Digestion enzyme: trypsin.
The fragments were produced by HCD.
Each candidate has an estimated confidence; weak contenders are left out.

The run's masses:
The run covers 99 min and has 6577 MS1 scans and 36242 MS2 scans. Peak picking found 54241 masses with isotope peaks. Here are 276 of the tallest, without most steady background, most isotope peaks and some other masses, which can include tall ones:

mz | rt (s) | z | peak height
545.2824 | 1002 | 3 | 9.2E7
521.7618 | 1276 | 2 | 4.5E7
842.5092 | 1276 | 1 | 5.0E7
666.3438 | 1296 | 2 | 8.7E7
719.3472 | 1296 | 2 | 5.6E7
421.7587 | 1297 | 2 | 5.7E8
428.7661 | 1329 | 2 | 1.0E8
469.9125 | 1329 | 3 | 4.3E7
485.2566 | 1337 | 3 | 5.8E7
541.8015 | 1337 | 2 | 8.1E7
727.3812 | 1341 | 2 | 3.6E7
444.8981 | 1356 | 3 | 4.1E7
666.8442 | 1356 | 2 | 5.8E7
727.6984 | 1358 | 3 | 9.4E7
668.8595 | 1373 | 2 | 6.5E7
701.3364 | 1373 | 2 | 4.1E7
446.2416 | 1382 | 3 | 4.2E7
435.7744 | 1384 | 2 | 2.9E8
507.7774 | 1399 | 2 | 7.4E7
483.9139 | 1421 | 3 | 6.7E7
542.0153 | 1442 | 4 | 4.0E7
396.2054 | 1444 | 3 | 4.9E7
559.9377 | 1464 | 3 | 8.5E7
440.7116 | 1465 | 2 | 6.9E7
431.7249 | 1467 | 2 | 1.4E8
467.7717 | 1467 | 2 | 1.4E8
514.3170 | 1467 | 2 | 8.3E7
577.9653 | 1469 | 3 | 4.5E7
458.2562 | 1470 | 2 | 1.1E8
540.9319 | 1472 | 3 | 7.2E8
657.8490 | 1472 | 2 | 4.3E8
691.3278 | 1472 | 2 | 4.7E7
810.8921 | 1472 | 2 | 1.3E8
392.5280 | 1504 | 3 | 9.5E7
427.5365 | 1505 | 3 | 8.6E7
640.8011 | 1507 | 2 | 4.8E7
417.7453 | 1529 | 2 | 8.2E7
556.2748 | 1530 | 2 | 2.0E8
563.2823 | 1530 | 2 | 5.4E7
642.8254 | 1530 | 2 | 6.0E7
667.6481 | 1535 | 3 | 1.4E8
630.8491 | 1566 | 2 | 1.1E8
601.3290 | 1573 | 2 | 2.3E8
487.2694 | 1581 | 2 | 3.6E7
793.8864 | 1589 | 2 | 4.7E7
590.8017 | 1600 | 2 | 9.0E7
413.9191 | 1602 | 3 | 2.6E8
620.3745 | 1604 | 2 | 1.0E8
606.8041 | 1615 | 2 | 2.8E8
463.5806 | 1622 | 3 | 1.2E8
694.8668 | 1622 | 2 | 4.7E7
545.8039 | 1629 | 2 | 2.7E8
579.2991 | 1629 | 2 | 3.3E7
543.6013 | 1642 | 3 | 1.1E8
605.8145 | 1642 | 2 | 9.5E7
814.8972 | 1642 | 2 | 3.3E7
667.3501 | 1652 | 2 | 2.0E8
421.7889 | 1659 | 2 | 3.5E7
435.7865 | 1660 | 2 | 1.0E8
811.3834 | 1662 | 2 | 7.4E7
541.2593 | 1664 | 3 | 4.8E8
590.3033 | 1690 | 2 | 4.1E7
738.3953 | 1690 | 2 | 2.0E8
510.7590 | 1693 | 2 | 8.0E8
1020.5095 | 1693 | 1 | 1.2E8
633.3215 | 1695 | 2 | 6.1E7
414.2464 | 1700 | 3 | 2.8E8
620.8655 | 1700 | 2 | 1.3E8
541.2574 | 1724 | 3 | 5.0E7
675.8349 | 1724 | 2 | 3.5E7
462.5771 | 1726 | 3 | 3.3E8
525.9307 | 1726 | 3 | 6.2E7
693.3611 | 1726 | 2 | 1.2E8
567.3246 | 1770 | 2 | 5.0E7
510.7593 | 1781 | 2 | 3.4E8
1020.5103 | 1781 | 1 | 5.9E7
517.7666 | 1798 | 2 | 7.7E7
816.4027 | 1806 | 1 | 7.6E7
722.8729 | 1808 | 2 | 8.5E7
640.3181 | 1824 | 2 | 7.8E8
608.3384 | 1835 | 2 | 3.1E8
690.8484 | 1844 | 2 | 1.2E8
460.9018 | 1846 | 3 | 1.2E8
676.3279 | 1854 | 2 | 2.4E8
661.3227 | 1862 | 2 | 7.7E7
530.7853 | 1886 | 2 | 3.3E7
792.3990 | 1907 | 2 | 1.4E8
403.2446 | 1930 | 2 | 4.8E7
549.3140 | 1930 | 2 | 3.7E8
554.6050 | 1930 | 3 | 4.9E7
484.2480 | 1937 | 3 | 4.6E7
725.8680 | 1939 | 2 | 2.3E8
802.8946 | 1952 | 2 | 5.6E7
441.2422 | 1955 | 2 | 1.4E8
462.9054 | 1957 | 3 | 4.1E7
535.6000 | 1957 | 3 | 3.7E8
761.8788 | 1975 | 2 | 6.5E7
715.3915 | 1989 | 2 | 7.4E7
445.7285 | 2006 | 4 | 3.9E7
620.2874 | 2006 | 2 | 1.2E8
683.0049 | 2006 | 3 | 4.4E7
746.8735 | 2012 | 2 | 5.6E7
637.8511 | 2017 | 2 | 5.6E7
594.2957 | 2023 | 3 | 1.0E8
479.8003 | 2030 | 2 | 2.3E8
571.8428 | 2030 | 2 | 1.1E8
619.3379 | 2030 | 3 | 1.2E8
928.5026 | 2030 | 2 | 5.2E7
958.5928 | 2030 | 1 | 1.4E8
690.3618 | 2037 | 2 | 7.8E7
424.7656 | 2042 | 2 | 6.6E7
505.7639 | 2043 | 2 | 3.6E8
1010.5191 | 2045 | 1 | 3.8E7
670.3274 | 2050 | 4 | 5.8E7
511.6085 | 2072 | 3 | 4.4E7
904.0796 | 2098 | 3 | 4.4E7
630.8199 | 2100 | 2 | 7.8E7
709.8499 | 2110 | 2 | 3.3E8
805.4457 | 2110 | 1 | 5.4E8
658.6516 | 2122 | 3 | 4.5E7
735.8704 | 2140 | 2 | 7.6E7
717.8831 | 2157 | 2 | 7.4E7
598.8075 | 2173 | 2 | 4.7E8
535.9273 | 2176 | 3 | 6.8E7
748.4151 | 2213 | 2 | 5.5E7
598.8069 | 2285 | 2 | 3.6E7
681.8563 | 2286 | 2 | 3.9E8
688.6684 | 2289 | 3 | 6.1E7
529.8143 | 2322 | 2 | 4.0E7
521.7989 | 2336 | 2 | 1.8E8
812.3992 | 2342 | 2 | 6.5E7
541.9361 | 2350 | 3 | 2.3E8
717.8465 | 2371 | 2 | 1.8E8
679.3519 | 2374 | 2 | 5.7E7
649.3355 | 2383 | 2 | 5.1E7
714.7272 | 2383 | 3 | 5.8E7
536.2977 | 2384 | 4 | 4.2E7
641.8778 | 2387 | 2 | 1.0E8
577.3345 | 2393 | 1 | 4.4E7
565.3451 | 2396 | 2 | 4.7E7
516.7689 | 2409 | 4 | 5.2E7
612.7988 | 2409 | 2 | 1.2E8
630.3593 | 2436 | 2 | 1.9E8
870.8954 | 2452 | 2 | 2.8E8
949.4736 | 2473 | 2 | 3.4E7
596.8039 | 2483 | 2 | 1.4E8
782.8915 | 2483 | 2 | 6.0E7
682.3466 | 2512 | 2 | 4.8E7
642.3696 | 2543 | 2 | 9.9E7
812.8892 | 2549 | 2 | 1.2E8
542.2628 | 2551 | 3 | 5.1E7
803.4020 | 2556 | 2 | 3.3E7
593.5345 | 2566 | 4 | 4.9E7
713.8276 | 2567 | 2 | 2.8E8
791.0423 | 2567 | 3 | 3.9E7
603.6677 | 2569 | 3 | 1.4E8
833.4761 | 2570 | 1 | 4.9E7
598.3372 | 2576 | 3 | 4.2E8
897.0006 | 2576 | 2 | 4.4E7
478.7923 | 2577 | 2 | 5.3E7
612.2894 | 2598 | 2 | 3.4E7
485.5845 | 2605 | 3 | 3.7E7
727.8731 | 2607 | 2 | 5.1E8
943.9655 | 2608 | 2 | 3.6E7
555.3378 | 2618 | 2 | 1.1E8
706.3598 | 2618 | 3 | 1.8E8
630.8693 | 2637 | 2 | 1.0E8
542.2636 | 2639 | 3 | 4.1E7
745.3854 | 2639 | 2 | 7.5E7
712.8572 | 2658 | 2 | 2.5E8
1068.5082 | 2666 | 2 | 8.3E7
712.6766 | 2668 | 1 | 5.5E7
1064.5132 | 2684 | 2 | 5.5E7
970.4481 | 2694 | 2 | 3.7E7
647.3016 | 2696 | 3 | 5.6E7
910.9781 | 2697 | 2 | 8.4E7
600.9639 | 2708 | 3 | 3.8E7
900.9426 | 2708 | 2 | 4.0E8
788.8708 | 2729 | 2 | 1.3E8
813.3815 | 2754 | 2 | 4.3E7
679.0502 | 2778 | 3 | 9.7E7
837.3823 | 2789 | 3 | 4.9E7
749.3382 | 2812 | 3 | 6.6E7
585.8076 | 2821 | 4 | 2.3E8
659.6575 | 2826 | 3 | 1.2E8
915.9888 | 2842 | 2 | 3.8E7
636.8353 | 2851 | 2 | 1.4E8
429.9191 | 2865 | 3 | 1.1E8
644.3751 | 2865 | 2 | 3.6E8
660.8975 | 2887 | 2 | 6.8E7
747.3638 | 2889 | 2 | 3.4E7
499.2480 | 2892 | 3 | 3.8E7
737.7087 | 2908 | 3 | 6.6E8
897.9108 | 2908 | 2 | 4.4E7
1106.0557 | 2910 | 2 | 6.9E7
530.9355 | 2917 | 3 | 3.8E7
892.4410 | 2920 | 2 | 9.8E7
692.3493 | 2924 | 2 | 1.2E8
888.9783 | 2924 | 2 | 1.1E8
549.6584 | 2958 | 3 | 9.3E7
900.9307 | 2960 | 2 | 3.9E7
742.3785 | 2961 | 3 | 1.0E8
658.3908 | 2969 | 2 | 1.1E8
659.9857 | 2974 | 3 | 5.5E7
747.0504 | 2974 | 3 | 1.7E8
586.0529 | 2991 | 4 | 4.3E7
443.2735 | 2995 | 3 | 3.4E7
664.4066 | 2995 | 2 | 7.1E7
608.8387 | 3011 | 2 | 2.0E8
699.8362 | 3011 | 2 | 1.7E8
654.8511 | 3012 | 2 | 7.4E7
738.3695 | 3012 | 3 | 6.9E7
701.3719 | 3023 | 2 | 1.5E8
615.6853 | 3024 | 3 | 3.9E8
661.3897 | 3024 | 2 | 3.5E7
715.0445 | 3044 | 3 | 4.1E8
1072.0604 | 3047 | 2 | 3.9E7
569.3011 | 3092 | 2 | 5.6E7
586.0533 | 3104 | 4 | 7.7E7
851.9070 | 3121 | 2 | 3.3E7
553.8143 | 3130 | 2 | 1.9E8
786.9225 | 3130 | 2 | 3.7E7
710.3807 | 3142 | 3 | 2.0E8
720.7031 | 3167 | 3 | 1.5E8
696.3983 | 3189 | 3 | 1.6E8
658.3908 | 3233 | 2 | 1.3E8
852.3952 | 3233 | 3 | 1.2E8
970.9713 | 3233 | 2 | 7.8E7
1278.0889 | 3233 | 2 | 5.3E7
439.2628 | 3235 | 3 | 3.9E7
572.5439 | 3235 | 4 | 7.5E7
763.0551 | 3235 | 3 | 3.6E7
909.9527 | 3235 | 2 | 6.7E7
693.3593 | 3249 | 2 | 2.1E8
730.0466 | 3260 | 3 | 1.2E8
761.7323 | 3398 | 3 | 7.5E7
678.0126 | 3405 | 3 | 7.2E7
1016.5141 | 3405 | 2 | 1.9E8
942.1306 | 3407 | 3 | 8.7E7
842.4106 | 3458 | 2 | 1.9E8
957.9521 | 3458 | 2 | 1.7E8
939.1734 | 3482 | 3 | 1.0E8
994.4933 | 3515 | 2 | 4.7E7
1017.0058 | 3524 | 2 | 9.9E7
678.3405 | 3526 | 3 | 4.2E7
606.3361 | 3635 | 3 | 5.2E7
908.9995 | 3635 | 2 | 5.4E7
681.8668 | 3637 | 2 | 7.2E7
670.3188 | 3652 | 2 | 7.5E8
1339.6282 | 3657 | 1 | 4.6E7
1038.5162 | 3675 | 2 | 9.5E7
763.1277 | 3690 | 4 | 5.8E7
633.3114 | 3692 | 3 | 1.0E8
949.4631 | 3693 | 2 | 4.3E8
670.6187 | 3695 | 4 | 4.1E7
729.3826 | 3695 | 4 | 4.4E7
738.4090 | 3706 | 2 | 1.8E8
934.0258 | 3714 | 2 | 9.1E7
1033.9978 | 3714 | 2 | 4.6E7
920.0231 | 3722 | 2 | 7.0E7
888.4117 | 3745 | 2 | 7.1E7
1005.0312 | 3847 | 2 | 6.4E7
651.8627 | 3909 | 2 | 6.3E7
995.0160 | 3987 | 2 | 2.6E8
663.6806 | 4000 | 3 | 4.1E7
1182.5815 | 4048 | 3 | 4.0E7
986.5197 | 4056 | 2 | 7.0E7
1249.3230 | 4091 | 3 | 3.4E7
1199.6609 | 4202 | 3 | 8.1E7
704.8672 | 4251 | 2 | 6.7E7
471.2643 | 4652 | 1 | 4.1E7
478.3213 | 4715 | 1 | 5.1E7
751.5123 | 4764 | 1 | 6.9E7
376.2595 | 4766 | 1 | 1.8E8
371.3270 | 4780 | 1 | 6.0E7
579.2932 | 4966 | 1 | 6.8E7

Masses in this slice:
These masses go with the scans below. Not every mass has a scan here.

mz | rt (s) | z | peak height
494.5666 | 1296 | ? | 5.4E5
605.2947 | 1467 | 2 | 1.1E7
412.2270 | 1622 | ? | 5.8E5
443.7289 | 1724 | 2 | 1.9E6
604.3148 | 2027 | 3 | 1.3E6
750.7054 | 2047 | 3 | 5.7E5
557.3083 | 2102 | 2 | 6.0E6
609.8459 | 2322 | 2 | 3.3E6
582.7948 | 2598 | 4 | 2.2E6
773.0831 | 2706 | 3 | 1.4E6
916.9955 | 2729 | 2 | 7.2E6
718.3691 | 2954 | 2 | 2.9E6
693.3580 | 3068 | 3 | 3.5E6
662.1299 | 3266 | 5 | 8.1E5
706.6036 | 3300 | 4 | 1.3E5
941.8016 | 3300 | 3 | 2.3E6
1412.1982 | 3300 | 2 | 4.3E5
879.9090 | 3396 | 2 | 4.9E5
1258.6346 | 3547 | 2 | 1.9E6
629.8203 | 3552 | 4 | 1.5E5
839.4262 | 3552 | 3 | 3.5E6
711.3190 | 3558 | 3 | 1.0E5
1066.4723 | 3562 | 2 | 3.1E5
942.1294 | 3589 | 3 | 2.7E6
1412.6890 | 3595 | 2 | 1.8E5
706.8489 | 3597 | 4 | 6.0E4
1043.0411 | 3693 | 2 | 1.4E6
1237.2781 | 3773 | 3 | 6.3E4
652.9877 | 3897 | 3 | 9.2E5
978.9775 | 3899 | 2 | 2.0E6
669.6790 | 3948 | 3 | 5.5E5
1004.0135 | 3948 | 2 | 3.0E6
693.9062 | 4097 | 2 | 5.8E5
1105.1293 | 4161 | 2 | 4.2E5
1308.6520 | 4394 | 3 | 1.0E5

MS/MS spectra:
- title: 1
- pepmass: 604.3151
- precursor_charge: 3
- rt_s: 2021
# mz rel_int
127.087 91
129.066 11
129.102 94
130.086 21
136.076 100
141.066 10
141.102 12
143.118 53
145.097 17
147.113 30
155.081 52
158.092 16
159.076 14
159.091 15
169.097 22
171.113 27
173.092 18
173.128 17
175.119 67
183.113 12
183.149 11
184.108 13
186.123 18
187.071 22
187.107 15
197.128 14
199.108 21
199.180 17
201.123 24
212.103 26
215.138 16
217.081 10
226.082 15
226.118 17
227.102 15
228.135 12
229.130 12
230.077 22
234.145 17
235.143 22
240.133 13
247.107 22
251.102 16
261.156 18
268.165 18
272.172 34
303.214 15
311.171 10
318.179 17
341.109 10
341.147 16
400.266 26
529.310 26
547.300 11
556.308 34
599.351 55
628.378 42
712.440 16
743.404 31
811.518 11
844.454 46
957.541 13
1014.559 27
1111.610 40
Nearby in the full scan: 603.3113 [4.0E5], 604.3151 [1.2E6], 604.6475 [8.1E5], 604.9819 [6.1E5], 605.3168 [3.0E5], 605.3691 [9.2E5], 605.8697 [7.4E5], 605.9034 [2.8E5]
Ranking:
#1 (cam)-KGDNDLPGLTDVEKPR (0.55)
#2 K(cam)GDNDLPGLTDVEKPR (0.05)
#3 KGD(cam)NDLPGLTDVEKPR (0.05)
#4 another sequence or form (0.35)
Assignments under the best match:
| m/z | ion |
|---|---|
| 158.092 | y1-17 |
| 175.119 | y1 |
| 186.123 | b1 |
| 226.118 | b2-17 |
| 268.165 | int LPG |
| 272.172 | y2 |
| 341.147 | b3-17 |
| 400.266 | y3 |
| 529.310 | y4 |
| 547.300 | y10-18^2+ |
| 556.308 | y10^2+ |
| 628.378 | y5 |
| 743.404 | y6 |
| 844.454 | y7 |
| 957.541 | y8 |
| 1014.559 | y9 |
| 1111.610 | y10 |

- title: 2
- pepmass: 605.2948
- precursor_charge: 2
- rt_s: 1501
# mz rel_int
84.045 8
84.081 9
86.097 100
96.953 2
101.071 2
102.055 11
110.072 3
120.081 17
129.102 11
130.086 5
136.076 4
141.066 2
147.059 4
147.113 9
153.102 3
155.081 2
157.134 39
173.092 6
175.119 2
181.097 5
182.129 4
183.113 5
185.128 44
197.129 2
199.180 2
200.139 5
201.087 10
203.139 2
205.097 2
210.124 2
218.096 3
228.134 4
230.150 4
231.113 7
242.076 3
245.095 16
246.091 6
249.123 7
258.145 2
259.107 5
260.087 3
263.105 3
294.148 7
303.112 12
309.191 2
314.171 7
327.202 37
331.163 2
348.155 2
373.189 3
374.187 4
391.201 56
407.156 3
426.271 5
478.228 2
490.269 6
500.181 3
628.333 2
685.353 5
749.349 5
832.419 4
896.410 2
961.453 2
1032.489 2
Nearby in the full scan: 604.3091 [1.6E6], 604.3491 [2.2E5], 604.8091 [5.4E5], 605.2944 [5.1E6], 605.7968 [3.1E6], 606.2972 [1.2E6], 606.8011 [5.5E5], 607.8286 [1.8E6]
Ranking:
#1 IAEFGSDVPM(ox)K (0.99)
Assignments:
| m/z | ion |
|---|---|
| 84.045 | imm. E-18 |
| 84.081 | imm. K-17 |
| 86.097 | imm. L/I |
| 102.055 | imm. E |
| 120.081 | imm. F |
| 129.102 | y1-18 |
| 130.086 | y1-17 |
| 147.113 | y1 |
| 157.134 | a2 |
| 173.092 | int AE-28 |
| 185.128 | b2 |
| 197.129 | int VP |
| 201.087 | int AE |
| 205.097 | int FG |
| 230.150 | y2-64 |
| 242.076 | int GSD-18 |
| 245.095 | int PM(ox) |
| 260.087 | int GSD |
| 294.148 | y2 |
| 314.171 | b3 |
| 327.202 | y3-64 |
| 348.155 | int AEF |
| 373.189 | y3-18 |
| 391.201 | y3 |
| 407.156 | int FGSD |
| 426.271 | y4-64 |
| 490.269 | y4 |
| 628.333 | y6-64 |
| 685.353 | y7-64 |
| 749.349 | y7 |
| 832.419 | y8-64 |
| 896.410 | y8 |

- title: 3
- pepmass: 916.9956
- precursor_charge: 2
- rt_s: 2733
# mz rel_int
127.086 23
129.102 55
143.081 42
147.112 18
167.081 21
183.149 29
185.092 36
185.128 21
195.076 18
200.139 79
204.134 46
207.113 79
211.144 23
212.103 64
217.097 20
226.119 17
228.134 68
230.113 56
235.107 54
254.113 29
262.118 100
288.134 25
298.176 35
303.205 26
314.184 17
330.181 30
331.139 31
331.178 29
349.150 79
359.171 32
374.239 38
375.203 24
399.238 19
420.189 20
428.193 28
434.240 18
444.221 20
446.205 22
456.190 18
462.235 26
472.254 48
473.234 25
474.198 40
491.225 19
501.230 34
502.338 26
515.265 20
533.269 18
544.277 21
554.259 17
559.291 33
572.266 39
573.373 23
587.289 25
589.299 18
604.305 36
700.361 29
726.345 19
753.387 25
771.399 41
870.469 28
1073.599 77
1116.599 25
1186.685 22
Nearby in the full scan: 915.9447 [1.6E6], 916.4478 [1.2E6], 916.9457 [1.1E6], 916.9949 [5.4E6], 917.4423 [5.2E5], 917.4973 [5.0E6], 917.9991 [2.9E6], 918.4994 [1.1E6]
Ranking: no confident match

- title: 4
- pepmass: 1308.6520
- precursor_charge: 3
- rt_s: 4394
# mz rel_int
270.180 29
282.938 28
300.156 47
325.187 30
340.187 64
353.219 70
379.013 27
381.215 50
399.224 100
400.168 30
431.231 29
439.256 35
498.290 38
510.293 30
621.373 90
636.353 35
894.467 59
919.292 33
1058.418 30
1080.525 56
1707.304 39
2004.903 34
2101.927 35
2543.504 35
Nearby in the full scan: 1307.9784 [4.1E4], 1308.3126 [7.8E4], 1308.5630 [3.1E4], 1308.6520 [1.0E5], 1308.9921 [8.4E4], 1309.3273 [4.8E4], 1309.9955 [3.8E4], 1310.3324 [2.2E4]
Ranking:
#1 ELGVVIPVSFFEEANNAHYN(deam)SIAIIDADGTDLGIYR (0.15)
#2 ELGVVIPVSFFEEANN(deam)AHYNSIAIIDADGTDLGIYR (0.15)
#3 ELGVVIPVSFFEEAN(deam)NAHYNSIAIIDADGTDLGIYR (0.15)
#4 ELGVVIPVSFFEEANNAHYNSIAIIDADGTDLGIYR isolated at M+1 (0.15)
#5 another sequence or form (0.40)
Assignments under the best match:
| m/z | ion |
|---|---|
| 270.180 | int LGV |
| 300.156 | b3 |
| 381.215 | b4-18 |
| 399.224 | b4 |
| 431.231 | int PVSF |
| 498.290 | b5 |
| 621.373 | y5 |
| 894.467 | y8 |
| 1080.525 | y10 |

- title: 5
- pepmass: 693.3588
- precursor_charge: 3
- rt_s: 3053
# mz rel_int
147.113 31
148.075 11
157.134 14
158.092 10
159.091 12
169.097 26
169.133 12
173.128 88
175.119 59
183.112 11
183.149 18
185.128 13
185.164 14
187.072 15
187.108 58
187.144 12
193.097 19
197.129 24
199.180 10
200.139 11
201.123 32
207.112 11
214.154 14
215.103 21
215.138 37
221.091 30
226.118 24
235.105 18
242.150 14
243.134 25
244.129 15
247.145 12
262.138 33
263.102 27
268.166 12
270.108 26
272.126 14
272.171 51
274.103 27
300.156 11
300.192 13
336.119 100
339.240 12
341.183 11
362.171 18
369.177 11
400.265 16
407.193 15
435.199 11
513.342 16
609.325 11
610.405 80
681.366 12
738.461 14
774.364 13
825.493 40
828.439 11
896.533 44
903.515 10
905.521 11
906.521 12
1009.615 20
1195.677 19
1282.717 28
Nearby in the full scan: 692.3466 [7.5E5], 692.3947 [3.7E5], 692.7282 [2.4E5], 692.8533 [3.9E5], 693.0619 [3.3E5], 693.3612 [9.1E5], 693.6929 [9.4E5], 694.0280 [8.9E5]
Ranking:
#1 YGDVFDVSGELASQPIKPR (0.99)
Assignments:
| m/z | ion |
|---|---|
| 158.092 | y1-17 |
| 175.119 | y1 |
| 193.097 | a2 |
| 221.091 | b2 |
| 226.118 | int VSG-18 |
| 244.129 | int VSG |
| 272.171 | y2 |
| 274.103 | int SGE |
| 300.156 | int GEL |
| 336.119 | b3 |
| 339.240 | int PIK |
| 362.171 | int DVF |
| 400.265 | y3 |
| 610.405 | y5 |
| 738.461 | y6 |
| 825.493 | y7 |
| 896.533 | y8 |
| 1009.615 | y9 |
| 1195.677 | y11 |
| 1282.717 | y12 |

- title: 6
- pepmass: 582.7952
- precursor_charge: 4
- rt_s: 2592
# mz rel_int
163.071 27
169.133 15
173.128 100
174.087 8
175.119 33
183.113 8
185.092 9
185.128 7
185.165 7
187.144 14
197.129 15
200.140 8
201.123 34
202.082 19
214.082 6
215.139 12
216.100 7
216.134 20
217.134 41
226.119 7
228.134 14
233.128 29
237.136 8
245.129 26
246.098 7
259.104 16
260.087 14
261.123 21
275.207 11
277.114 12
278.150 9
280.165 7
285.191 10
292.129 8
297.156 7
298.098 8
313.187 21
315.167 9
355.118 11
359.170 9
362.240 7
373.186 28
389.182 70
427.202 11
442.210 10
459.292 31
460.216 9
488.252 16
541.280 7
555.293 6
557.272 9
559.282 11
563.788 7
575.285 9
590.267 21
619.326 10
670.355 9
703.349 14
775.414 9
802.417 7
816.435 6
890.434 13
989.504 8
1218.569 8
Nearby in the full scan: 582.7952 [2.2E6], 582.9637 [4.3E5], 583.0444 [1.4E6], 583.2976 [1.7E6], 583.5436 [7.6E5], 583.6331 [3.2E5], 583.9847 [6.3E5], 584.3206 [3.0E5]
Ranking:
#1 VPFQSLEALGC(cam)HVDGVC(cam)PSKK (0.90)
Assignments:
| m/z | ion |
|---|---|
| 169.133 | a2 |
| 197.129 | b2 |
| 275.207 | y2 |
| 362.240 | y3 |
| 459.292 | y4 |
| 541.280 | b5-18 |
| 559.282 | b5 |
| 563.788 | y10^2+ |
| 619.326 | y5 |
| 775.414 | y7 |
| 890.434 | y8 |
| 989.504 | y9 |

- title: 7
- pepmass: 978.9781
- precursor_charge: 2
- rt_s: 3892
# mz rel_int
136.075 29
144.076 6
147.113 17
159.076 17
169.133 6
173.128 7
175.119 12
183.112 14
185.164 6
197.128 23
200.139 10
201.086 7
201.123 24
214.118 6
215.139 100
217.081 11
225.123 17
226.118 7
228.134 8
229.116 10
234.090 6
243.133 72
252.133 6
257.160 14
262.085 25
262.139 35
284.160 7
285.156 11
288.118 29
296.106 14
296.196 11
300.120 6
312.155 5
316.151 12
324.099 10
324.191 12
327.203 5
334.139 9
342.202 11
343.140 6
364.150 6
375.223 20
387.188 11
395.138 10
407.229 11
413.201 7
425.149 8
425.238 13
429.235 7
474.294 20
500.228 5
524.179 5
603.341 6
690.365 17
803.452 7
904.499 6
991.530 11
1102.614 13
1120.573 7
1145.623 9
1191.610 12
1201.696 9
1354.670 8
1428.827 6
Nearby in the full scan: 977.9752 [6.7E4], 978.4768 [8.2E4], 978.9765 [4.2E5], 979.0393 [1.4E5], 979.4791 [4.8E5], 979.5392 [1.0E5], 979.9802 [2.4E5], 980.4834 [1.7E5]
Ranking:
#1 ELVTC(cam)YAESTLSEVIDK (0.99)
Assignments:
| m/z | ion |
|---|---|
| 136.075 | imm. Y |
| 147.113 | y1 |
| 173.128 | int VT-28 |
| 183.112 | int VT-18 |
| 201.086 | int AE |
| 201.123 | int VT |
| 215.139 | a2 |
| 217.081 | int ES |
| 225.123 | b2-18 |
| 229.116 | int EV |
| 234.090 | int TC(cam)-28 |
| 243.133 | b2 |
| 262.085 | int TC(cam) |
| 262.139 | y2 |
| 288.118 | int AES |
| 296.106 | int C(cam)Y-28 |
| 316.151 | int SEV |
| 324.099 | int C(cam)Y |
| 324.191 | b3-18 |
| 342.202 | b3 |
| 364.150 | int YAE |
| 375.223 | y3 |
| 395.138 | int C(cam)YA |
| 425.149 | int TC(cam)Y |
| 425.238 | b4-18 |
| 429.235 | int LSEV |
| 474.294 | y4 |
| 524.179 | int C(cam)YAE |
| 690.365 | y6 |
| 803.452 | y7 |
| 904.499 | y8 |
| 991.530 | y9 |
| 1120.573 | y10 |
| 1191.610 | y11 |
| 1354.670 | y12 |

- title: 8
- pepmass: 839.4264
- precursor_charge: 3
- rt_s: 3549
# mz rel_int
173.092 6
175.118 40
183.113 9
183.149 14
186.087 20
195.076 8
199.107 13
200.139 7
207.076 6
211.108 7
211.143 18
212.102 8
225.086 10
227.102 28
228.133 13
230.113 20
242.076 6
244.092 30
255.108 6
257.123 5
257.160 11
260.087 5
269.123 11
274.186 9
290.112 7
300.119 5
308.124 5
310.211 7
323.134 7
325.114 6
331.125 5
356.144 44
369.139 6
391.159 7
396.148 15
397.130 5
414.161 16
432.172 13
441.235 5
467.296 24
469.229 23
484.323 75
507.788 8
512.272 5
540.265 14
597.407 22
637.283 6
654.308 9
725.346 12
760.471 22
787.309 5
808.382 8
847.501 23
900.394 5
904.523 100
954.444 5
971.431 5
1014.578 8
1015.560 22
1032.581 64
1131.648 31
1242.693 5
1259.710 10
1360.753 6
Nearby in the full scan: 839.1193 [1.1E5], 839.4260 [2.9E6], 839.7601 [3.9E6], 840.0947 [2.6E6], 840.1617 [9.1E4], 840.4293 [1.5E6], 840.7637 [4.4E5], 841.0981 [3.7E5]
Ranking:
#1 AGDSTPEELANATQVQGSYLPIVR (0.99)
Assignments:
| m/z | ion |
|---|---|
| 173.092 | int AT |
| 175.118 | y1 |
| 183.149 | int LP-28 |
| 186.087 | int AN |
| 199.107 | int TP |
| 200.139 | int QV-28 |
| 211.143 | int LP |
| 212.102 | int TQ-18 |
| 227.102 | int PE |
| 228.133 | int QV |
| 230.113 | int TQ |
| 242.076 | int GDS-18 |
| 244.092 | b3 |
| 257.123 | int ANA |
| 257.160 | y2-17 |
| 260.087 | int GDS |
| 274.186 | y2 |
| 290.112 | int GSY-18 |
| 308.124 | int GSY |
| 310.211 | int PIV |
| 331.125 | b4 |
| 356.144 | int PEE |
| 414.161 | b5-18 |
| 432.172 | b5 |
| 467.296 | y4-17 |
| 469.229 | int PEEL |
| 484.323 | y4 |
| 507.788 | y9-18^2+ |
| 540.265 | int PEELA |
| 597.407 | y5 |
| 654.308 | int PEELAN |
| 760.471 | y6 |
| 787.309 | b8 |
| 847.501 | y7 |
| 900.394 | b9 |
| 904.523 | y8 |
| 971.431 | b10 |
| 1014.578 | y9-18 |
| 1015.560 | y9-17 |
| 1032.581 | y9 |
| 1131.648 | y10 |
| 1259.710 | y11 |
| 1360.753 | y12 |

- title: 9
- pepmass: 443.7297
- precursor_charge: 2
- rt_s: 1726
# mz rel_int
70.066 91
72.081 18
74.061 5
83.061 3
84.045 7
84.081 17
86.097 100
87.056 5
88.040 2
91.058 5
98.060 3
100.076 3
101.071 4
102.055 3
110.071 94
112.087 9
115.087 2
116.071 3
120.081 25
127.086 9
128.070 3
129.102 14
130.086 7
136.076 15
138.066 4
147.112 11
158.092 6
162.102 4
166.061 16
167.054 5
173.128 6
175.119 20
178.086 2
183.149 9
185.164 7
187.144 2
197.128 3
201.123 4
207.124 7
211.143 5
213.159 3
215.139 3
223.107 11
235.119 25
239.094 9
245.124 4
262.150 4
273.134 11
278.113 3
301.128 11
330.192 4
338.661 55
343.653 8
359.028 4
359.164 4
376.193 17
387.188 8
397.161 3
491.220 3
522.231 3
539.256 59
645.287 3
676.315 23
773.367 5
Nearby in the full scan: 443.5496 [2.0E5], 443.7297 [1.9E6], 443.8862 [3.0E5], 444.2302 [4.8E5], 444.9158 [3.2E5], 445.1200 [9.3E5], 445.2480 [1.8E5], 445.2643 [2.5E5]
Ranking:
#1 LPHYNSR (0.99)
Assignments:
| m/z | ion |
|---|---|
| 70.066 | imm. P |
| 86.097 | imm. L/I |
| 87.056 | imm. N |
| 110.071 | imm. H |
| 112.087 | imm. R-17 |
| 136.076 | imm. Y |
| 158.092 | y1-17 |
| 175.119 | y1 |
| 183.149 | a2 |
| 207.124 | int PH-28 |
| 211.143 | b2 |
| 235.119 | int PH |
| 245.124 | y2-17 |
| 262.150 | y2 |
| 273.134 | int HY-28 |
| 278.113 | int YN |
| 301.128 | int HY |
| 330.192 | b3-18 |
| 338.661 | y5^2+ |
| 359.164 | y3-17 |
| 376.193 | y3 |
| 387.188 | y6^2+ |
| 522.231 | y4-17 |
| 539.256 | y4 |
| 676.315 | y5 |
| 773.367 | y6 |

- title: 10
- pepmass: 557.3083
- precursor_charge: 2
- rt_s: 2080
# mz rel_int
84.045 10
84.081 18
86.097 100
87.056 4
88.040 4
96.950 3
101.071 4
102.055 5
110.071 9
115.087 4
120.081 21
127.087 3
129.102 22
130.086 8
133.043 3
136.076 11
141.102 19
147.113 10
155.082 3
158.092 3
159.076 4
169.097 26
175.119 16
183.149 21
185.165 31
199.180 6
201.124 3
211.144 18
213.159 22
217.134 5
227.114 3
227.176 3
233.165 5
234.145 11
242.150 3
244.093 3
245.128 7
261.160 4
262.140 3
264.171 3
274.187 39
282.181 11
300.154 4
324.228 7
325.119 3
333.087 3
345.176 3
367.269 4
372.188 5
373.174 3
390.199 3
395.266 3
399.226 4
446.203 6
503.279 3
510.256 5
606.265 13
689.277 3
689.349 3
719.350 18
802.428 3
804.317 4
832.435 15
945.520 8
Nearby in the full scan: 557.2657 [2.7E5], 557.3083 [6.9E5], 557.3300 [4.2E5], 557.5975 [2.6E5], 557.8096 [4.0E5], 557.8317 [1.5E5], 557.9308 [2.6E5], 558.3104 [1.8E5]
Ranking:
#1 APLLLGC(cam)DVR (0.95)
Assignments:
| m/z | ion |
|---|---|
| 86.097 | imm. L/I |
| 88.040 | imm. D |
| 133.043 | imm. C(cam) |
| 141.102 | a2 |
| 158.092 | y1-17 |
| 169.097 | b2 |
| 175.119 | y1 |
| 183.149 | int PL-28 |
| 199.180 | int LL-28 |
| 211.144 | int PL |
| 227.176 | int LL |
| 264.171 | b3-18 |
| 274.187 | y2 |
| 282.181 | b3 |
| 324.228 | int PLL |
| 333.087 | int GC(cam)D |
| 367.269 | a4 |
| 372.188 | y3-17 |
| 395.266 | b4 |
| 606.265 | y5 |
| 719.350 | y6 |
| 832.435 | y7 |
| 945.520 | y8 |
Likely co-fragmented peptide: IVVIADIQDK/2 at m/z 557.33, with y1 147.113, b2 213.159, y2 262.140, y3 390.199, y4 503.279, y6 689.349, y7 802.428

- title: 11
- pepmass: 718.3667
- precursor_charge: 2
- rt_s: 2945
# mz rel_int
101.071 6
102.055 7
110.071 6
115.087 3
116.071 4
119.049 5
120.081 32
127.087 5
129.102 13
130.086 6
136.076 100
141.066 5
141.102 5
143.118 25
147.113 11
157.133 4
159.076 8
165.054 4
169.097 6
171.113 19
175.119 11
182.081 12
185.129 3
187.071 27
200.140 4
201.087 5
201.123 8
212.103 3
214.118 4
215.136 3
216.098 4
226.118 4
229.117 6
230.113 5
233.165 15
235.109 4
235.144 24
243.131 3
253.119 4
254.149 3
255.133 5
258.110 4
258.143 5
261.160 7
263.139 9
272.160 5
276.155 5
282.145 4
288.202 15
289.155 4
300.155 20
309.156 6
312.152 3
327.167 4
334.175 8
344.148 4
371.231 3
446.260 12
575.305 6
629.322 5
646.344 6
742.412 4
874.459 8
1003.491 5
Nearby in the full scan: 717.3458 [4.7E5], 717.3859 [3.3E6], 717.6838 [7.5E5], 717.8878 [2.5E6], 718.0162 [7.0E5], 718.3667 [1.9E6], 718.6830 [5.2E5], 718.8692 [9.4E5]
Ranking:
#1 AVYVEDIAEGLEK (0.99)
Assignments:
| m/z | ion |
|---|---|
| 102.055 | imm. E |
| 129.102 | y1-18 |
| 130.086 | y1-17 |
| 136.076 | imm. Y |
| 143.118 | a2 |
| 147.113 | y1 |
| 171.113 | b2 |
| 258.110 | int AEG |
| 258.143 | y2-18 |
| 276.155 | y2 |
| 300.155 | int DIA |
| 334.175 | b3 |
| 371.231 | y3-18 |
| 446.260 | y4 |
| 575.305 | y5 |
| 646.344 | y6 |
| 874.459 | y8 |
| 1003.491 | y9 |

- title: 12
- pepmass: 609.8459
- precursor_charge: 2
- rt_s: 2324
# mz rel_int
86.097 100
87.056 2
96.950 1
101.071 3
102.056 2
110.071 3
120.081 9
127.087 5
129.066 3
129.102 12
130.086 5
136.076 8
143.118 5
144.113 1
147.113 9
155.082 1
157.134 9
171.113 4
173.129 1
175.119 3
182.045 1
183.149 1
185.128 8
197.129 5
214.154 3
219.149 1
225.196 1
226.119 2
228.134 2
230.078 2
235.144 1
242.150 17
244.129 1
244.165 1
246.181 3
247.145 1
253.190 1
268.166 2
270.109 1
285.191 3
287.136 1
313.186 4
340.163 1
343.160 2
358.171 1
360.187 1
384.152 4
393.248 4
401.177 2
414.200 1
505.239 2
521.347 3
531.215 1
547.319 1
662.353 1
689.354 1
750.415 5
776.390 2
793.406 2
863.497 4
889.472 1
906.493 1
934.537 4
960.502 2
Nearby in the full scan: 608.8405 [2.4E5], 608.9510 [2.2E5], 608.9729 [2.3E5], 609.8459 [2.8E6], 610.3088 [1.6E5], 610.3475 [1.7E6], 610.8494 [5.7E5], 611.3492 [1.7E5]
Ranking: no peptide assigned

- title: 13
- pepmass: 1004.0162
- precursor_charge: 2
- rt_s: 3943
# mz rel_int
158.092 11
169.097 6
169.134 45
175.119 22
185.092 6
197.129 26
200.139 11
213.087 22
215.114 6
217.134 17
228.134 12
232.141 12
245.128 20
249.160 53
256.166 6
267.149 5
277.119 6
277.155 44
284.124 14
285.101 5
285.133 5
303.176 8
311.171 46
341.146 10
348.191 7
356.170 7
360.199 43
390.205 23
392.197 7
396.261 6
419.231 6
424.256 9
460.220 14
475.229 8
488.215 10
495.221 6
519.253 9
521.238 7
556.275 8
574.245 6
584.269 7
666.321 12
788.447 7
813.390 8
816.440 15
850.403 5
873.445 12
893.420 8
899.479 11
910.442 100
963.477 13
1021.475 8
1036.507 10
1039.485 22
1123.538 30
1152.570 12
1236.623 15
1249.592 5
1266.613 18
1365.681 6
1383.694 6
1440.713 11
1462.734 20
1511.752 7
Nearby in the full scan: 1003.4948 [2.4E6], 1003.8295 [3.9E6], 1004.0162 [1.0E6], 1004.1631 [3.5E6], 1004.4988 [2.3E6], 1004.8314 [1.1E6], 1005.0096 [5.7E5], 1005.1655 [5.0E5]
Ranking:
#1 LGLPDAGFISYGEIVDQGR (0.99)
Assignments:
| m/z | ion |
|---|---|
| 158.092 | y1-17 |
| 175.119 | y1 |
| 215.114 | y2-17 |
| 232.141 | y2 |
| 284.124 | int PDA |
| 341.146 | int PDAG |
| 348.191 | int FIS |
| 360.199 | y3 |
| 475.229 | y4 |
| 488.215 | int PDAGF |
| 873.445 | y8 |
| 910.442 | y17-17^2+ |
| 1036.507 | y9 |
| 1123.538 | y10 |
| 1236.623 | y11 |
| 1365.681 | y12-18 |
| 1383.694 | y12 |
| 1440.713 | y13 |
| 1511.752 | y14 |
Likely co-fragmented peptide: LYIAAFHM(ox)PPSSGSAPVNLEPFFESAGR/3 at m/z 1003.49, with b2 277.155, y3 303.176, y5 519.253, y6 666.321, y7 813.390, b7 816.440, b8 963.477, y9 1039.485, y10 1152.570, y11 1266.613, y13 1462.734

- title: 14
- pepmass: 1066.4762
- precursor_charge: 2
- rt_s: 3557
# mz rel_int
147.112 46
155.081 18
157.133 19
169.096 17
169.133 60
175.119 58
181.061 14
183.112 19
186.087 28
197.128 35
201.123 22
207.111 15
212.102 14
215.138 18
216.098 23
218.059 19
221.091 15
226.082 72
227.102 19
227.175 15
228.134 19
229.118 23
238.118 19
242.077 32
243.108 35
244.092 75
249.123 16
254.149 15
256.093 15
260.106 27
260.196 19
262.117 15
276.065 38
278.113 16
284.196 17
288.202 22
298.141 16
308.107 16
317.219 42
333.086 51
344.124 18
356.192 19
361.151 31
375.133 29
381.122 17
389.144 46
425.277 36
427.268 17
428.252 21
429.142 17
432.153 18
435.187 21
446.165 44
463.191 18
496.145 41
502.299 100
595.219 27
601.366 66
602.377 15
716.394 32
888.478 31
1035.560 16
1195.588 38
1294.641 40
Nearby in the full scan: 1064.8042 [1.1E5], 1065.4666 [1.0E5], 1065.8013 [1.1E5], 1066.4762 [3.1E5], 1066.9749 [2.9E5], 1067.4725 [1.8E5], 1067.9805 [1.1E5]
Ranking:
#1 ENYGC(cam)DVVC(cam)FTADVGQGIK (0.99)
Assignments:
| m/z | ion |
|---|---|
| 147.112 | y1 |
| 216.098 | a2 |
| 226.082 | b2-18 |
| 243.108 | int GQG |
| 244.092 | b2 |
| 260.196 | y2 |
| 317.219 | y3 |
| 333.086 | int GC(cam)D |
| 356.192 | int GQGI |
| 375.133 | int C(cam)DV |
| 381.122 | int YGC(cam) |
| 389.144 | b3-18 |
| 427.268 | y4-18 |
| 428.252 | y4-17 |
| 432.153 | int GC(cam)DV |
| 435.187 | int FTAD |
| 446.165 | b4-18 |
| 502.299 | y5 |
| 601.366 | y6 |
| 716.394 | y7 |
| 888.478 | y9 |
| 1035.560 | y10 |
| 1195.588 | y11 |
| 1294.641 | y12 |

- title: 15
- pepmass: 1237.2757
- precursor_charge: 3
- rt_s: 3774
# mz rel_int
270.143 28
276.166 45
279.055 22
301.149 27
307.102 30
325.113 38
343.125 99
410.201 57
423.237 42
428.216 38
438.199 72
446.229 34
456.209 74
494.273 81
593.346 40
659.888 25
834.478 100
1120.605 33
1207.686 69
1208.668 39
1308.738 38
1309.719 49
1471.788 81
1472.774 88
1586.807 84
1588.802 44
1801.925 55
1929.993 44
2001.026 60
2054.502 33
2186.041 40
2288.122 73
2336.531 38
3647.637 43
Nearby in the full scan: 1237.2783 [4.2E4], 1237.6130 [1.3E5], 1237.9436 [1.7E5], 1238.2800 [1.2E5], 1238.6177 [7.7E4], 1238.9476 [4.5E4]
Ranking:
#1 EGSSIINSTSVNAYTGQAETLDYTSTK(cam)GAIVAFTR (0.40)
#2 another sequence or form (0.60)
Assignments:
| m/z | ion |
|---|---|
| 276.166 | y2 |
| 301.149 | int SVN |
| 343.125 | b4-18 |
| 423.237 | y3 |
| 456.209 | b5-18 |
| 494.273 | y4 |
| 593.346 | y5 |
| 834.478 | y8 |
| 1207.686 | y11 |
| 1308.738 | y12 |
| 1471.788 | y13 |
| 1586.807 | y14 |
| 1929.993 | y17 |
| 2001.026 | y18 |

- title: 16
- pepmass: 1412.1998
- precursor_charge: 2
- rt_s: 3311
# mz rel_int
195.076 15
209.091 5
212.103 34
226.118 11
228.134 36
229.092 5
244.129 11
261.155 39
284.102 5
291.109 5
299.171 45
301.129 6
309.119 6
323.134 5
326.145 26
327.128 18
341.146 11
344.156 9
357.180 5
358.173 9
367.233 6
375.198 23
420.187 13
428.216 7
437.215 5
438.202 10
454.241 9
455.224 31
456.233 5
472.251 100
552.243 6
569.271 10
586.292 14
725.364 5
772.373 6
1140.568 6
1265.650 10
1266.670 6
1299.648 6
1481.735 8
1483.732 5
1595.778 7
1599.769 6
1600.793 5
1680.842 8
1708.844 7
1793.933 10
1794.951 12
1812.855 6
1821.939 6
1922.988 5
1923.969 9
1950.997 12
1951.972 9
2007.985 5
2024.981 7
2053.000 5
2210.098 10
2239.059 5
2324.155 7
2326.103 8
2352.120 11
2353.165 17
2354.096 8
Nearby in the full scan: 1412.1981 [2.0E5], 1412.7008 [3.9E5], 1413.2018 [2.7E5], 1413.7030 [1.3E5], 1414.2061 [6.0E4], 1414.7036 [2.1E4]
Ranking:
#1 LNALEPDNRIESEGGLIETWNPNNK (0.98)
Assignments:
| m/z | ion |
|---|---|
| 212.103 | int NP |
| 228.134 | b2 |
| 229.092 | int NN |
| 244.129 | y2-17 |
| 261.155 | y2 |
| 299.171 | b3 |
| 301.129 | int WN |
| 326.145 | int NPN |
| 327.128 | int PDN |
| 358.173 | y3-17 |
| 375.198 | y3 |
| 428.216 | int NALE |
| 454.241 | y4-18 |
| 455.224 | y4-17 |
| 472.251 | y4 |
| 569.271 | y5-17 |
| 586.292 | y5 |
| 772.373 | y6 |
| 1265.650 | b11 |
| 1481.735 | b13 |
| 1595.778 | b15 |
| 1708.844 | b16 |
| 1793.933 | a17 |
| 1794.951 | a17 iso1 |
| 1821.939 | b17 |
| 1922.988 | a18 |
| 1950.997 | b18 |
| 2053.000 | y18-18 |
| 2324.155 | a21 |
| 2352.120 | b21 |

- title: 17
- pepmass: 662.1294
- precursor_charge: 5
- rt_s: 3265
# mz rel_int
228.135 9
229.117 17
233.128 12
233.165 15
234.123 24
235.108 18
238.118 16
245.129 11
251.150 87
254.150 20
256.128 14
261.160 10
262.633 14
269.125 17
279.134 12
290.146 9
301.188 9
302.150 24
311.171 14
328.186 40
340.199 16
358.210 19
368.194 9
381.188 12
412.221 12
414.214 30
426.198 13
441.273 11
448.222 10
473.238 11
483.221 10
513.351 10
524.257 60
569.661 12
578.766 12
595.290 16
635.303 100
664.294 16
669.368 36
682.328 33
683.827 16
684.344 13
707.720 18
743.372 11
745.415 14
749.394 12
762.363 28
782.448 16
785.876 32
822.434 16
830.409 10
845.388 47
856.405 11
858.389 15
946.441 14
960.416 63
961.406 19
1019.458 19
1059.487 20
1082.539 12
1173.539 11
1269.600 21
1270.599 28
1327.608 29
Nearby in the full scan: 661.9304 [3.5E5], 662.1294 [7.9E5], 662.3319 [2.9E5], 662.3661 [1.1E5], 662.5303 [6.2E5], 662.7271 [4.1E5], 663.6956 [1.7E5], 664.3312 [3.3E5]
Ranking:
#1 LHYYGSHPSINPFGIVPVGPNVDYSAPHDR isolated at M+1 (0.99)
Assignments:
| m/z | ion |
|---|---|
| 228.135 | int IN |
| 238.118 | int SAP-18 |
| 245.129 | int PF |
| 251.150 | b2 |
| 254.150 | int PVG |
| 256.128 | int SAP |
| 262.633 | y4^2+ |
| 269.125 | int GPN |
| 290.146 | y2 |
| 302.150 | int PFG |
| 311.171 | int PNV |
| 368.194 | int VGPN |
| 412.221 | int PSIN |
| 414.214 | b3 |
| 426.198 | int PNVD |
| 524.257 | y4 |
| 595.290 | y5 |
| 635.303 | b11^2+ |
| 682.328 | y6 |
| 683.827 | b12^2+ |
| 762.363 | y14^2+ |
| 785.876 | b14^2+ |
| 845.388 | y7 |
| 858.389 | b7 |
| 960.416 | y8 |
| 1059.487 | y9 |
| 1173.539 | y10 |
| 1269.600 | b11 |
| 1270.599 | b11 iso1 |
| 1327.608 | y12 |

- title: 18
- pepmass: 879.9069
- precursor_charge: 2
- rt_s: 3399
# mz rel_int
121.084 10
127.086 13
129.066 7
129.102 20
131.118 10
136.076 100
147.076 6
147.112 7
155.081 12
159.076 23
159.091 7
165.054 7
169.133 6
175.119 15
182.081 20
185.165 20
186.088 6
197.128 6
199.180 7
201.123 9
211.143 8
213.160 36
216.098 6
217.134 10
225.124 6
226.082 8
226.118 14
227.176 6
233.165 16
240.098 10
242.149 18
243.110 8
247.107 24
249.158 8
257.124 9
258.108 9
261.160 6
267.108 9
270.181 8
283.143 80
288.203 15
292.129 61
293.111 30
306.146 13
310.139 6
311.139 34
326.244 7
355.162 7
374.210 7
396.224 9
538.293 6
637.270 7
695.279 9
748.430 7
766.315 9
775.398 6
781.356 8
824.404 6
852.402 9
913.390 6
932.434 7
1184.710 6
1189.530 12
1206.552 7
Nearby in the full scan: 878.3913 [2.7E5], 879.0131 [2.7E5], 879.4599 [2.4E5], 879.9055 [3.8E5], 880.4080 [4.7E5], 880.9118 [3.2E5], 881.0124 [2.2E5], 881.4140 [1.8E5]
Ranking:
#1 FYLAGNHEQEFLQY (0.80)
#2 another sequence or form (0.20)
Assignments:
| m/z | ion |
|---|---|
| 136.076 | imm. Y |
| 182.081 | y1 |
| 242.149 | int LAG |
| 243.110 | int AGN |
| 283.143 | a2 |
| 292.129 | y2-18 |
| 293.111 | y2-17 |
| 310.139 | y2 |
| 311.139 | b2 |
| 396.224 | a3 |
| 1189.530 | b10 |

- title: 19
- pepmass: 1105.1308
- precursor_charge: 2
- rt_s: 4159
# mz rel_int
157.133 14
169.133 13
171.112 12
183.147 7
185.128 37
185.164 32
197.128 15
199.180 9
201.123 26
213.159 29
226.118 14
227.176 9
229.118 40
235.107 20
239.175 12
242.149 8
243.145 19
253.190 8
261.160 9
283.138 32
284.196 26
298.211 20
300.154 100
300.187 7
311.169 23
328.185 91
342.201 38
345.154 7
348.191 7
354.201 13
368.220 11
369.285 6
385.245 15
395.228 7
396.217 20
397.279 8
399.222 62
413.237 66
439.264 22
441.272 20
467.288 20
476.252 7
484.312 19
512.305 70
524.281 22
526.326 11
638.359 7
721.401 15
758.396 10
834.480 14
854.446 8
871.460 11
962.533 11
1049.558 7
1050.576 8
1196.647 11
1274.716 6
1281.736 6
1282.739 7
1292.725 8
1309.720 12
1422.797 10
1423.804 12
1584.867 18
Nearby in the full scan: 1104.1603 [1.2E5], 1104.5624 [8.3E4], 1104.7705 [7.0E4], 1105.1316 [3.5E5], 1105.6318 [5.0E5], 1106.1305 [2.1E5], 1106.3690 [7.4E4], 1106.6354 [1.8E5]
Ranking:
#1 VLDLAIPVNKPGQLQSFLLSG (0.75)
#2 another sequence or form (0.25)
Assignments:
| m/z | ion |
|---|---|
| 185.164 | a2 |
| 213.159 | b2 |
| 283.138 | int PGQ |
| 298.211 | int LAI |
| 300.154 | int DLA |
| 300.187 | a3 |
| 311.169 | int PVN |
| 328.185 | b3 |
| 342.201 | int LDL |
| 348.191 | int SFL |
| 413.237 | int LDLA |
| 439.264 | int PVNK |
| 441.272 | b4 |
| 476.252 | int LQSF |
| 484.312 | a5 |
| 512.305 | b5 |
| 524.281 | int PGQLQ |
| 1049.558 | y10 |
| 1274.716 | y12 |
| 1584.867 | y15 |

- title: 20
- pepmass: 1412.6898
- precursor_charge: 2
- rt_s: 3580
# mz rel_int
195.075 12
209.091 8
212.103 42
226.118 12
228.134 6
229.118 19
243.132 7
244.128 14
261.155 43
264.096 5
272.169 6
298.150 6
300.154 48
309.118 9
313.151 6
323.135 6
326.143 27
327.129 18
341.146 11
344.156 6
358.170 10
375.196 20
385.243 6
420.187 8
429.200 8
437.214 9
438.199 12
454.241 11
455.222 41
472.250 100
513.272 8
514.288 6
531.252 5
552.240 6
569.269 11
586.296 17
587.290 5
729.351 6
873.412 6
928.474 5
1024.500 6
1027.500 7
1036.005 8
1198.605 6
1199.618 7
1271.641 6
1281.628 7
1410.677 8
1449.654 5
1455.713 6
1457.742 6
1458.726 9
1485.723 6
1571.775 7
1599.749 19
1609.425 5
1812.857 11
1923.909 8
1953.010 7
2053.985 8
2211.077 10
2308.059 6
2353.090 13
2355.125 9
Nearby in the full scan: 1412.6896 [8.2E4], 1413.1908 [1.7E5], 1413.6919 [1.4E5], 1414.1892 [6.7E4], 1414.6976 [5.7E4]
Ranking:
#1 LDALEPDNRIESEGGLIETWNPNNK (0.85)
#2 another sequence or form (0.15)
Assignments:
| m/z | ion |
|---|---|
| 212.103 | int NP |
| 228.134 | int GGL |
| 229.118 | b2 |
| 243.132 | int LE |
| 244.128 | y2-17 |
| 261.155 | y2 |
| 300.154 | b3 |
| 326.143 | int NPN |
| 327.129 | int PDN |
| 358.170 | y3-17 |
| 375.196 | y3 |
| 454.241 | y4-18 |
| 455.222 | y4-17 |
| 472.250 | y4 |
| 513.272 | int NRIE |
| 569.269 | y5-17 |
| 586.296 | y5 |
| 873.412 | y7 |
| 1024.500 | b9 |
| 1027.500 | y18-17^2+ |
| 1036.005 | y18^2+ |
| 2053.985 | y18-17 |
| 2353.090 | b21 |

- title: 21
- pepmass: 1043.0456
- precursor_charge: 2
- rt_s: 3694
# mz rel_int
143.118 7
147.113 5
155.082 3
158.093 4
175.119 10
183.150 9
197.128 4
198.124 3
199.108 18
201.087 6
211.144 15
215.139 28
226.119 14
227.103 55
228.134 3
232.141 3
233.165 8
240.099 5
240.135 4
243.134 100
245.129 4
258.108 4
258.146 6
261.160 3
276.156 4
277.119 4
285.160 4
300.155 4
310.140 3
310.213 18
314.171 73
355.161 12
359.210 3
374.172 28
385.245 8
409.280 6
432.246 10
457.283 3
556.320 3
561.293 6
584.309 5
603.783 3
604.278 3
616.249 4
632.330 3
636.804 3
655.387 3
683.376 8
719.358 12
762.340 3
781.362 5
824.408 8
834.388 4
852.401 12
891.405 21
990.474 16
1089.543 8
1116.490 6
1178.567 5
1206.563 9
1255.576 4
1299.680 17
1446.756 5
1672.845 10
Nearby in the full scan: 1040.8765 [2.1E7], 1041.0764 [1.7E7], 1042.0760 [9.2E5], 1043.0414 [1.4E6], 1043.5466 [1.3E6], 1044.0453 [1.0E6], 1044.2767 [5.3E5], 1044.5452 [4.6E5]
Ranking:
#1 IEAVPEFPLVVGDSAEGVEK (0.99)
Assignments:
| m/z | ion |
|---|---|
| 147.113 | y1 |
| 183.150 | int PL-28 |
| 197.128 | int VP |
| 199.108 | int PE-28 |
| 201.087 | int EA |
| 211.144 | int PL |
| 215.139 | a2 |
| 227.103 | int PE |
| 240.099 | int AEG-18 |
| 243.134 | b2 |
| 245.129 | int FP |
| 258.108 | int AEG |
| 258.146 | y2-18 |
| 276.156 | y2 |
| 277.119 | int EF |
| 300.155 | int EAV |
| 310.213 | int PLV |
| 314.171 | b3 |
| 374.172 | int PEF |
| 409.280 | int PLVV |
| 432.246 | y4 |
| 457.283 | int FPLV |
| 561.293 | y5 |
| 584.309 | int PEFPL |
| 632.330 | y6 |
| 683.376 | int PEFPLV |
| 719.358 | y7 |
| 834.388 | y8 |
| 891.405 | y9 |
| 990.474 | y10 |
| 1089.543 | y11 |
| 1299.680 | y13 |
| 1446.756 | y14 |
| 1672.845 | y16 |

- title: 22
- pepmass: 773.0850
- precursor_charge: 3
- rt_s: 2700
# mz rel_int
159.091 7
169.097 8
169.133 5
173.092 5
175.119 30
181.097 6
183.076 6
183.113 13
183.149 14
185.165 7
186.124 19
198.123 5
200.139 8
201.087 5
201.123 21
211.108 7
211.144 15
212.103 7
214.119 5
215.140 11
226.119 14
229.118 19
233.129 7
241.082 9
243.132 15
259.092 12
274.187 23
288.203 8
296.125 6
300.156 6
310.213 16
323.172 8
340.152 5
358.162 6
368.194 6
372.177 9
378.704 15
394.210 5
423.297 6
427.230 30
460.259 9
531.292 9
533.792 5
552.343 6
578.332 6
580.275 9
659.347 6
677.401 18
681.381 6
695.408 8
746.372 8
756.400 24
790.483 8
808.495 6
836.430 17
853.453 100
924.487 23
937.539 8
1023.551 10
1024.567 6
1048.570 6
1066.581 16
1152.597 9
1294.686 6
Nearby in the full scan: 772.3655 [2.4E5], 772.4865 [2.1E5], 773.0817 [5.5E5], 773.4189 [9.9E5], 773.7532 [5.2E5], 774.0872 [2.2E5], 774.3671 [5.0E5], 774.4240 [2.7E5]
Ranking:
#1 EAGKPLVIEEVEVAPPQAGEVR (0.99)
Assignments:
| m/z | ion |
|---|---|
| 169.097 | int AP |
| 173.092 | a2 |
| 175.119 | y1 |
| 183.076 | b2-18 |
| 183.149 | int PL-28 |
| 186.124 | int GK |
| 198.123 | int PQ-28 |
| 201.087 | b2 |
| 201.123 | int EV-28 |
| 211.108 | int EV-18 |
| 211.144 | int PL |
| 215.140 | int IE-28 |
| 226.119 | int PQ |
| 229.118 | int EV |
| 233.129 | b5-18^2+ |
| 241.082 | int EE-18 |
| 243.132 | int IE |
| 259.092 | int EE |
| 274.187 | y2 |
| 300.156 | int EVA |
| 310.213 | int PLV |
| 323.172 | int PPQ |
| 340.152 | int EEV-18 |
| 358.162 | int EEV |
| 368.194 | b4-18 |
| 372.177 | int IEE |
| 378.704 | y7^2+ |
| 394.210 | int APPQ |
| 423.297 | int PLVI |
| 427.230 | y8^2+ |
| 531.292 | y5 |
| 533.792 | b10^2+ |
| 552.343 | int PLVIE |
| 578.332 | b6-18 |
| 580.275 | int PPQAGE |
| 659.347 | y6 |
| 677.401 | b7-18 |
| 681.381 | int PLVIEE |
| 695.408 | b7 |
| 746.372 | y14-18^2+ |
| 756.400 | y7 |
| 790.483 | b8-18 |
| 808.495 | b8 |
| 836.430 | y8-17 |
| 853.453 | y8 |
| 924.487 | y9 |
| 937.539 | b9 |
| 1023.551 | y10 |
| 1048.570 | b10-18 |
| 1066.581 | b10 |
| 1152.597 | y11 |
| 1294.686 | b12 |

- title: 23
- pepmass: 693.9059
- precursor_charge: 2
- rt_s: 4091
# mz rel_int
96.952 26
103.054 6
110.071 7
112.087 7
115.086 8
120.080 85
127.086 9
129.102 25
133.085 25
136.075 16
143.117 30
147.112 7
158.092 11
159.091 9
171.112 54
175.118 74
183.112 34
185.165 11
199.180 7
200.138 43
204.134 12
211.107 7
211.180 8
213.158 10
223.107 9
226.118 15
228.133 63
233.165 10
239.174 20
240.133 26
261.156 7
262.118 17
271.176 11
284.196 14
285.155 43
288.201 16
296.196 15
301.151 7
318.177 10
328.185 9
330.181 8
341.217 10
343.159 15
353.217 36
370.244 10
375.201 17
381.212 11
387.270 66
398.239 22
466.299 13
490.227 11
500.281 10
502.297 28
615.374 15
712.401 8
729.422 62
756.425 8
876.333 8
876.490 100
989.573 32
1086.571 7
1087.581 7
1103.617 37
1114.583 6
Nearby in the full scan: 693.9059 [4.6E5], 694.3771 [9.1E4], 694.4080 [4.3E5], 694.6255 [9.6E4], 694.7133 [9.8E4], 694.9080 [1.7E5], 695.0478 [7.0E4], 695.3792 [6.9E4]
Ranking:
#1 LGLNLFNIDVIR (0.99)
Assignments:
| m/z | ion |
|---|---|
| 112.087 | imm. R-17 |
| 120.080 | imm. F |
| 143.117 | a2 |
| 158.092 | y1-17 |
| 171.112 | b2 |
| 175.118 | y1 |
| 185.165 | int VI-28 |
| 200.138 | int LN-28 |
| 213.158 | int VI |
| 228.133 | int LN |
| 262.118 | int FN |
| 271.176 | y2-17 |
| 284.196 | b3 |
| 285.155 | int GLN |
| 288.201 | y2 |
| 328.185 | int IDV |
| 341.217 | int LNL |
| 343.159 | int NID |
| 370.244 | y3-17 |
| 375.201 | int NLF |
| 381.212 | b4-17 |
| 387.270 | y3 |
| 398.239 | b4 |
| 490.227 | int FNID |
| 502.297 | y4 |
| 615.374 | y5 |
| 712.401 | y6-17 |
| 729.422 | y6 |
| 876.490 | y7 |
| 989.573 | y8 |
| 1103.617 | y9 |

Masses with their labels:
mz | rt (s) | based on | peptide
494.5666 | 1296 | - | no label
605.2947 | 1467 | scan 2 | IAEFGSDVPM(ox)K
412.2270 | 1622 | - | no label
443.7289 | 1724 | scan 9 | LPHYNSR
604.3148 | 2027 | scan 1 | (cam)-KGDNDLPGLTDVEKPR (uncertain)
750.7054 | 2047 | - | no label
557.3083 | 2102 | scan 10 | APLLLGC(cam)DVR
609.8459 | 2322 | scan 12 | no label
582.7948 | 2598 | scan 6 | VPFQSLEALGC(cam)HVDGVC(cam)PSKK
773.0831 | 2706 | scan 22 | EAGKPLVIEEVEVAPPQAGEVR
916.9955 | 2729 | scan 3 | no label
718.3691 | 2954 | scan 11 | AVYVEDIAEGLEK
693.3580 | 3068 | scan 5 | YGDVFDVSGELASQPIKPR
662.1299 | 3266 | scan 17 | LHYYGSHPSINPFGIVPVGPNVDYSAPHDR isolated at M+1
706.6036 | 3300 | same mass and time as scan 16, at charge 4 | LNALEPDNRIESEGGLIETWNPNNK
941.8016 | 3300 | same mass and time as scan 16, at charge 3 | LNALEPDNRIESEGGLIETWNPNNK
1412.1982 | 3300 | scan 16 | LNALEPDNRIESEGGLIETWNPNNK
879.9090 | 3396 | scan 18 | FYLAGNHEQEFLQY (uncertain)
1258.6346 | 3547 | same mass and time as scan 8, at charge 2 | AGDSTPEELANATQVQGSYLPIVR
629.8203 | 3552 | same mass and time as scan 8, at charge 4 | AGDSTPEELANATQVQGSYLPIVR
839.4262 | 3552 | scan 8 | AGDSTPEELANATQVQGSYLPIVR
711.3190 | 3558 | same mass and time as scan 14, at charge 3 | ENYGC(cam)DVVC(cam)FTADVGQGIK
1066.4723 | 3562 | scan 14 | ENYGC(cam)DVVC(cam)FTADVGQGIK
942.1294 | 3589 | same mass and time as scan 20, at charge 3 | LDALEPDNRIESEGGLIETWNPNNK
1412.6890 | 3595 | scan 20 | LDALEPDNRIESEGGLIETWNPNNK
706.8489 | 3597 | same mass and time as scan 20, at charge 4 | LDALEPDNRIESEGGLIETWNPNNK
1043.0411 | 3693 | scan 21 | IEAVPEFPLVVGDSAEGVEK
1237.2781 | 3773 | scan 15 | EGSSIINSTSVNAYTGQAETLDYTSTK(cam)GAIVAFTR (only a guess)
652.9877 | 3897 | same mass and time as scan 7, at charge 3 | ELVTC(cam)YAESTLSEVIDK
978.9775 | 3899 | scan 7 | ELVTC(cam)YAESTLSEVIDK
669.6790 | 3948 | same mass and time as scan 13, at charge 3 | LGLPDAGFISYGEIVDQGR
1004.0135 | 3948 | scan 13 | LGLPDAGFISYGEIVDQGR
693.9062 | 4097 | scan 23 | LGLNLFNIDVIR
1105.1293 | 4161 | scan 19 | VLDLAIPVNKPGQLQSFLLSG (uncertain)
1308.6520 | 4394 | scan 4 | ELGVVIPVSFFEEANNAHYN(deam)SIAIIDADGTDLGIYR (only a guess)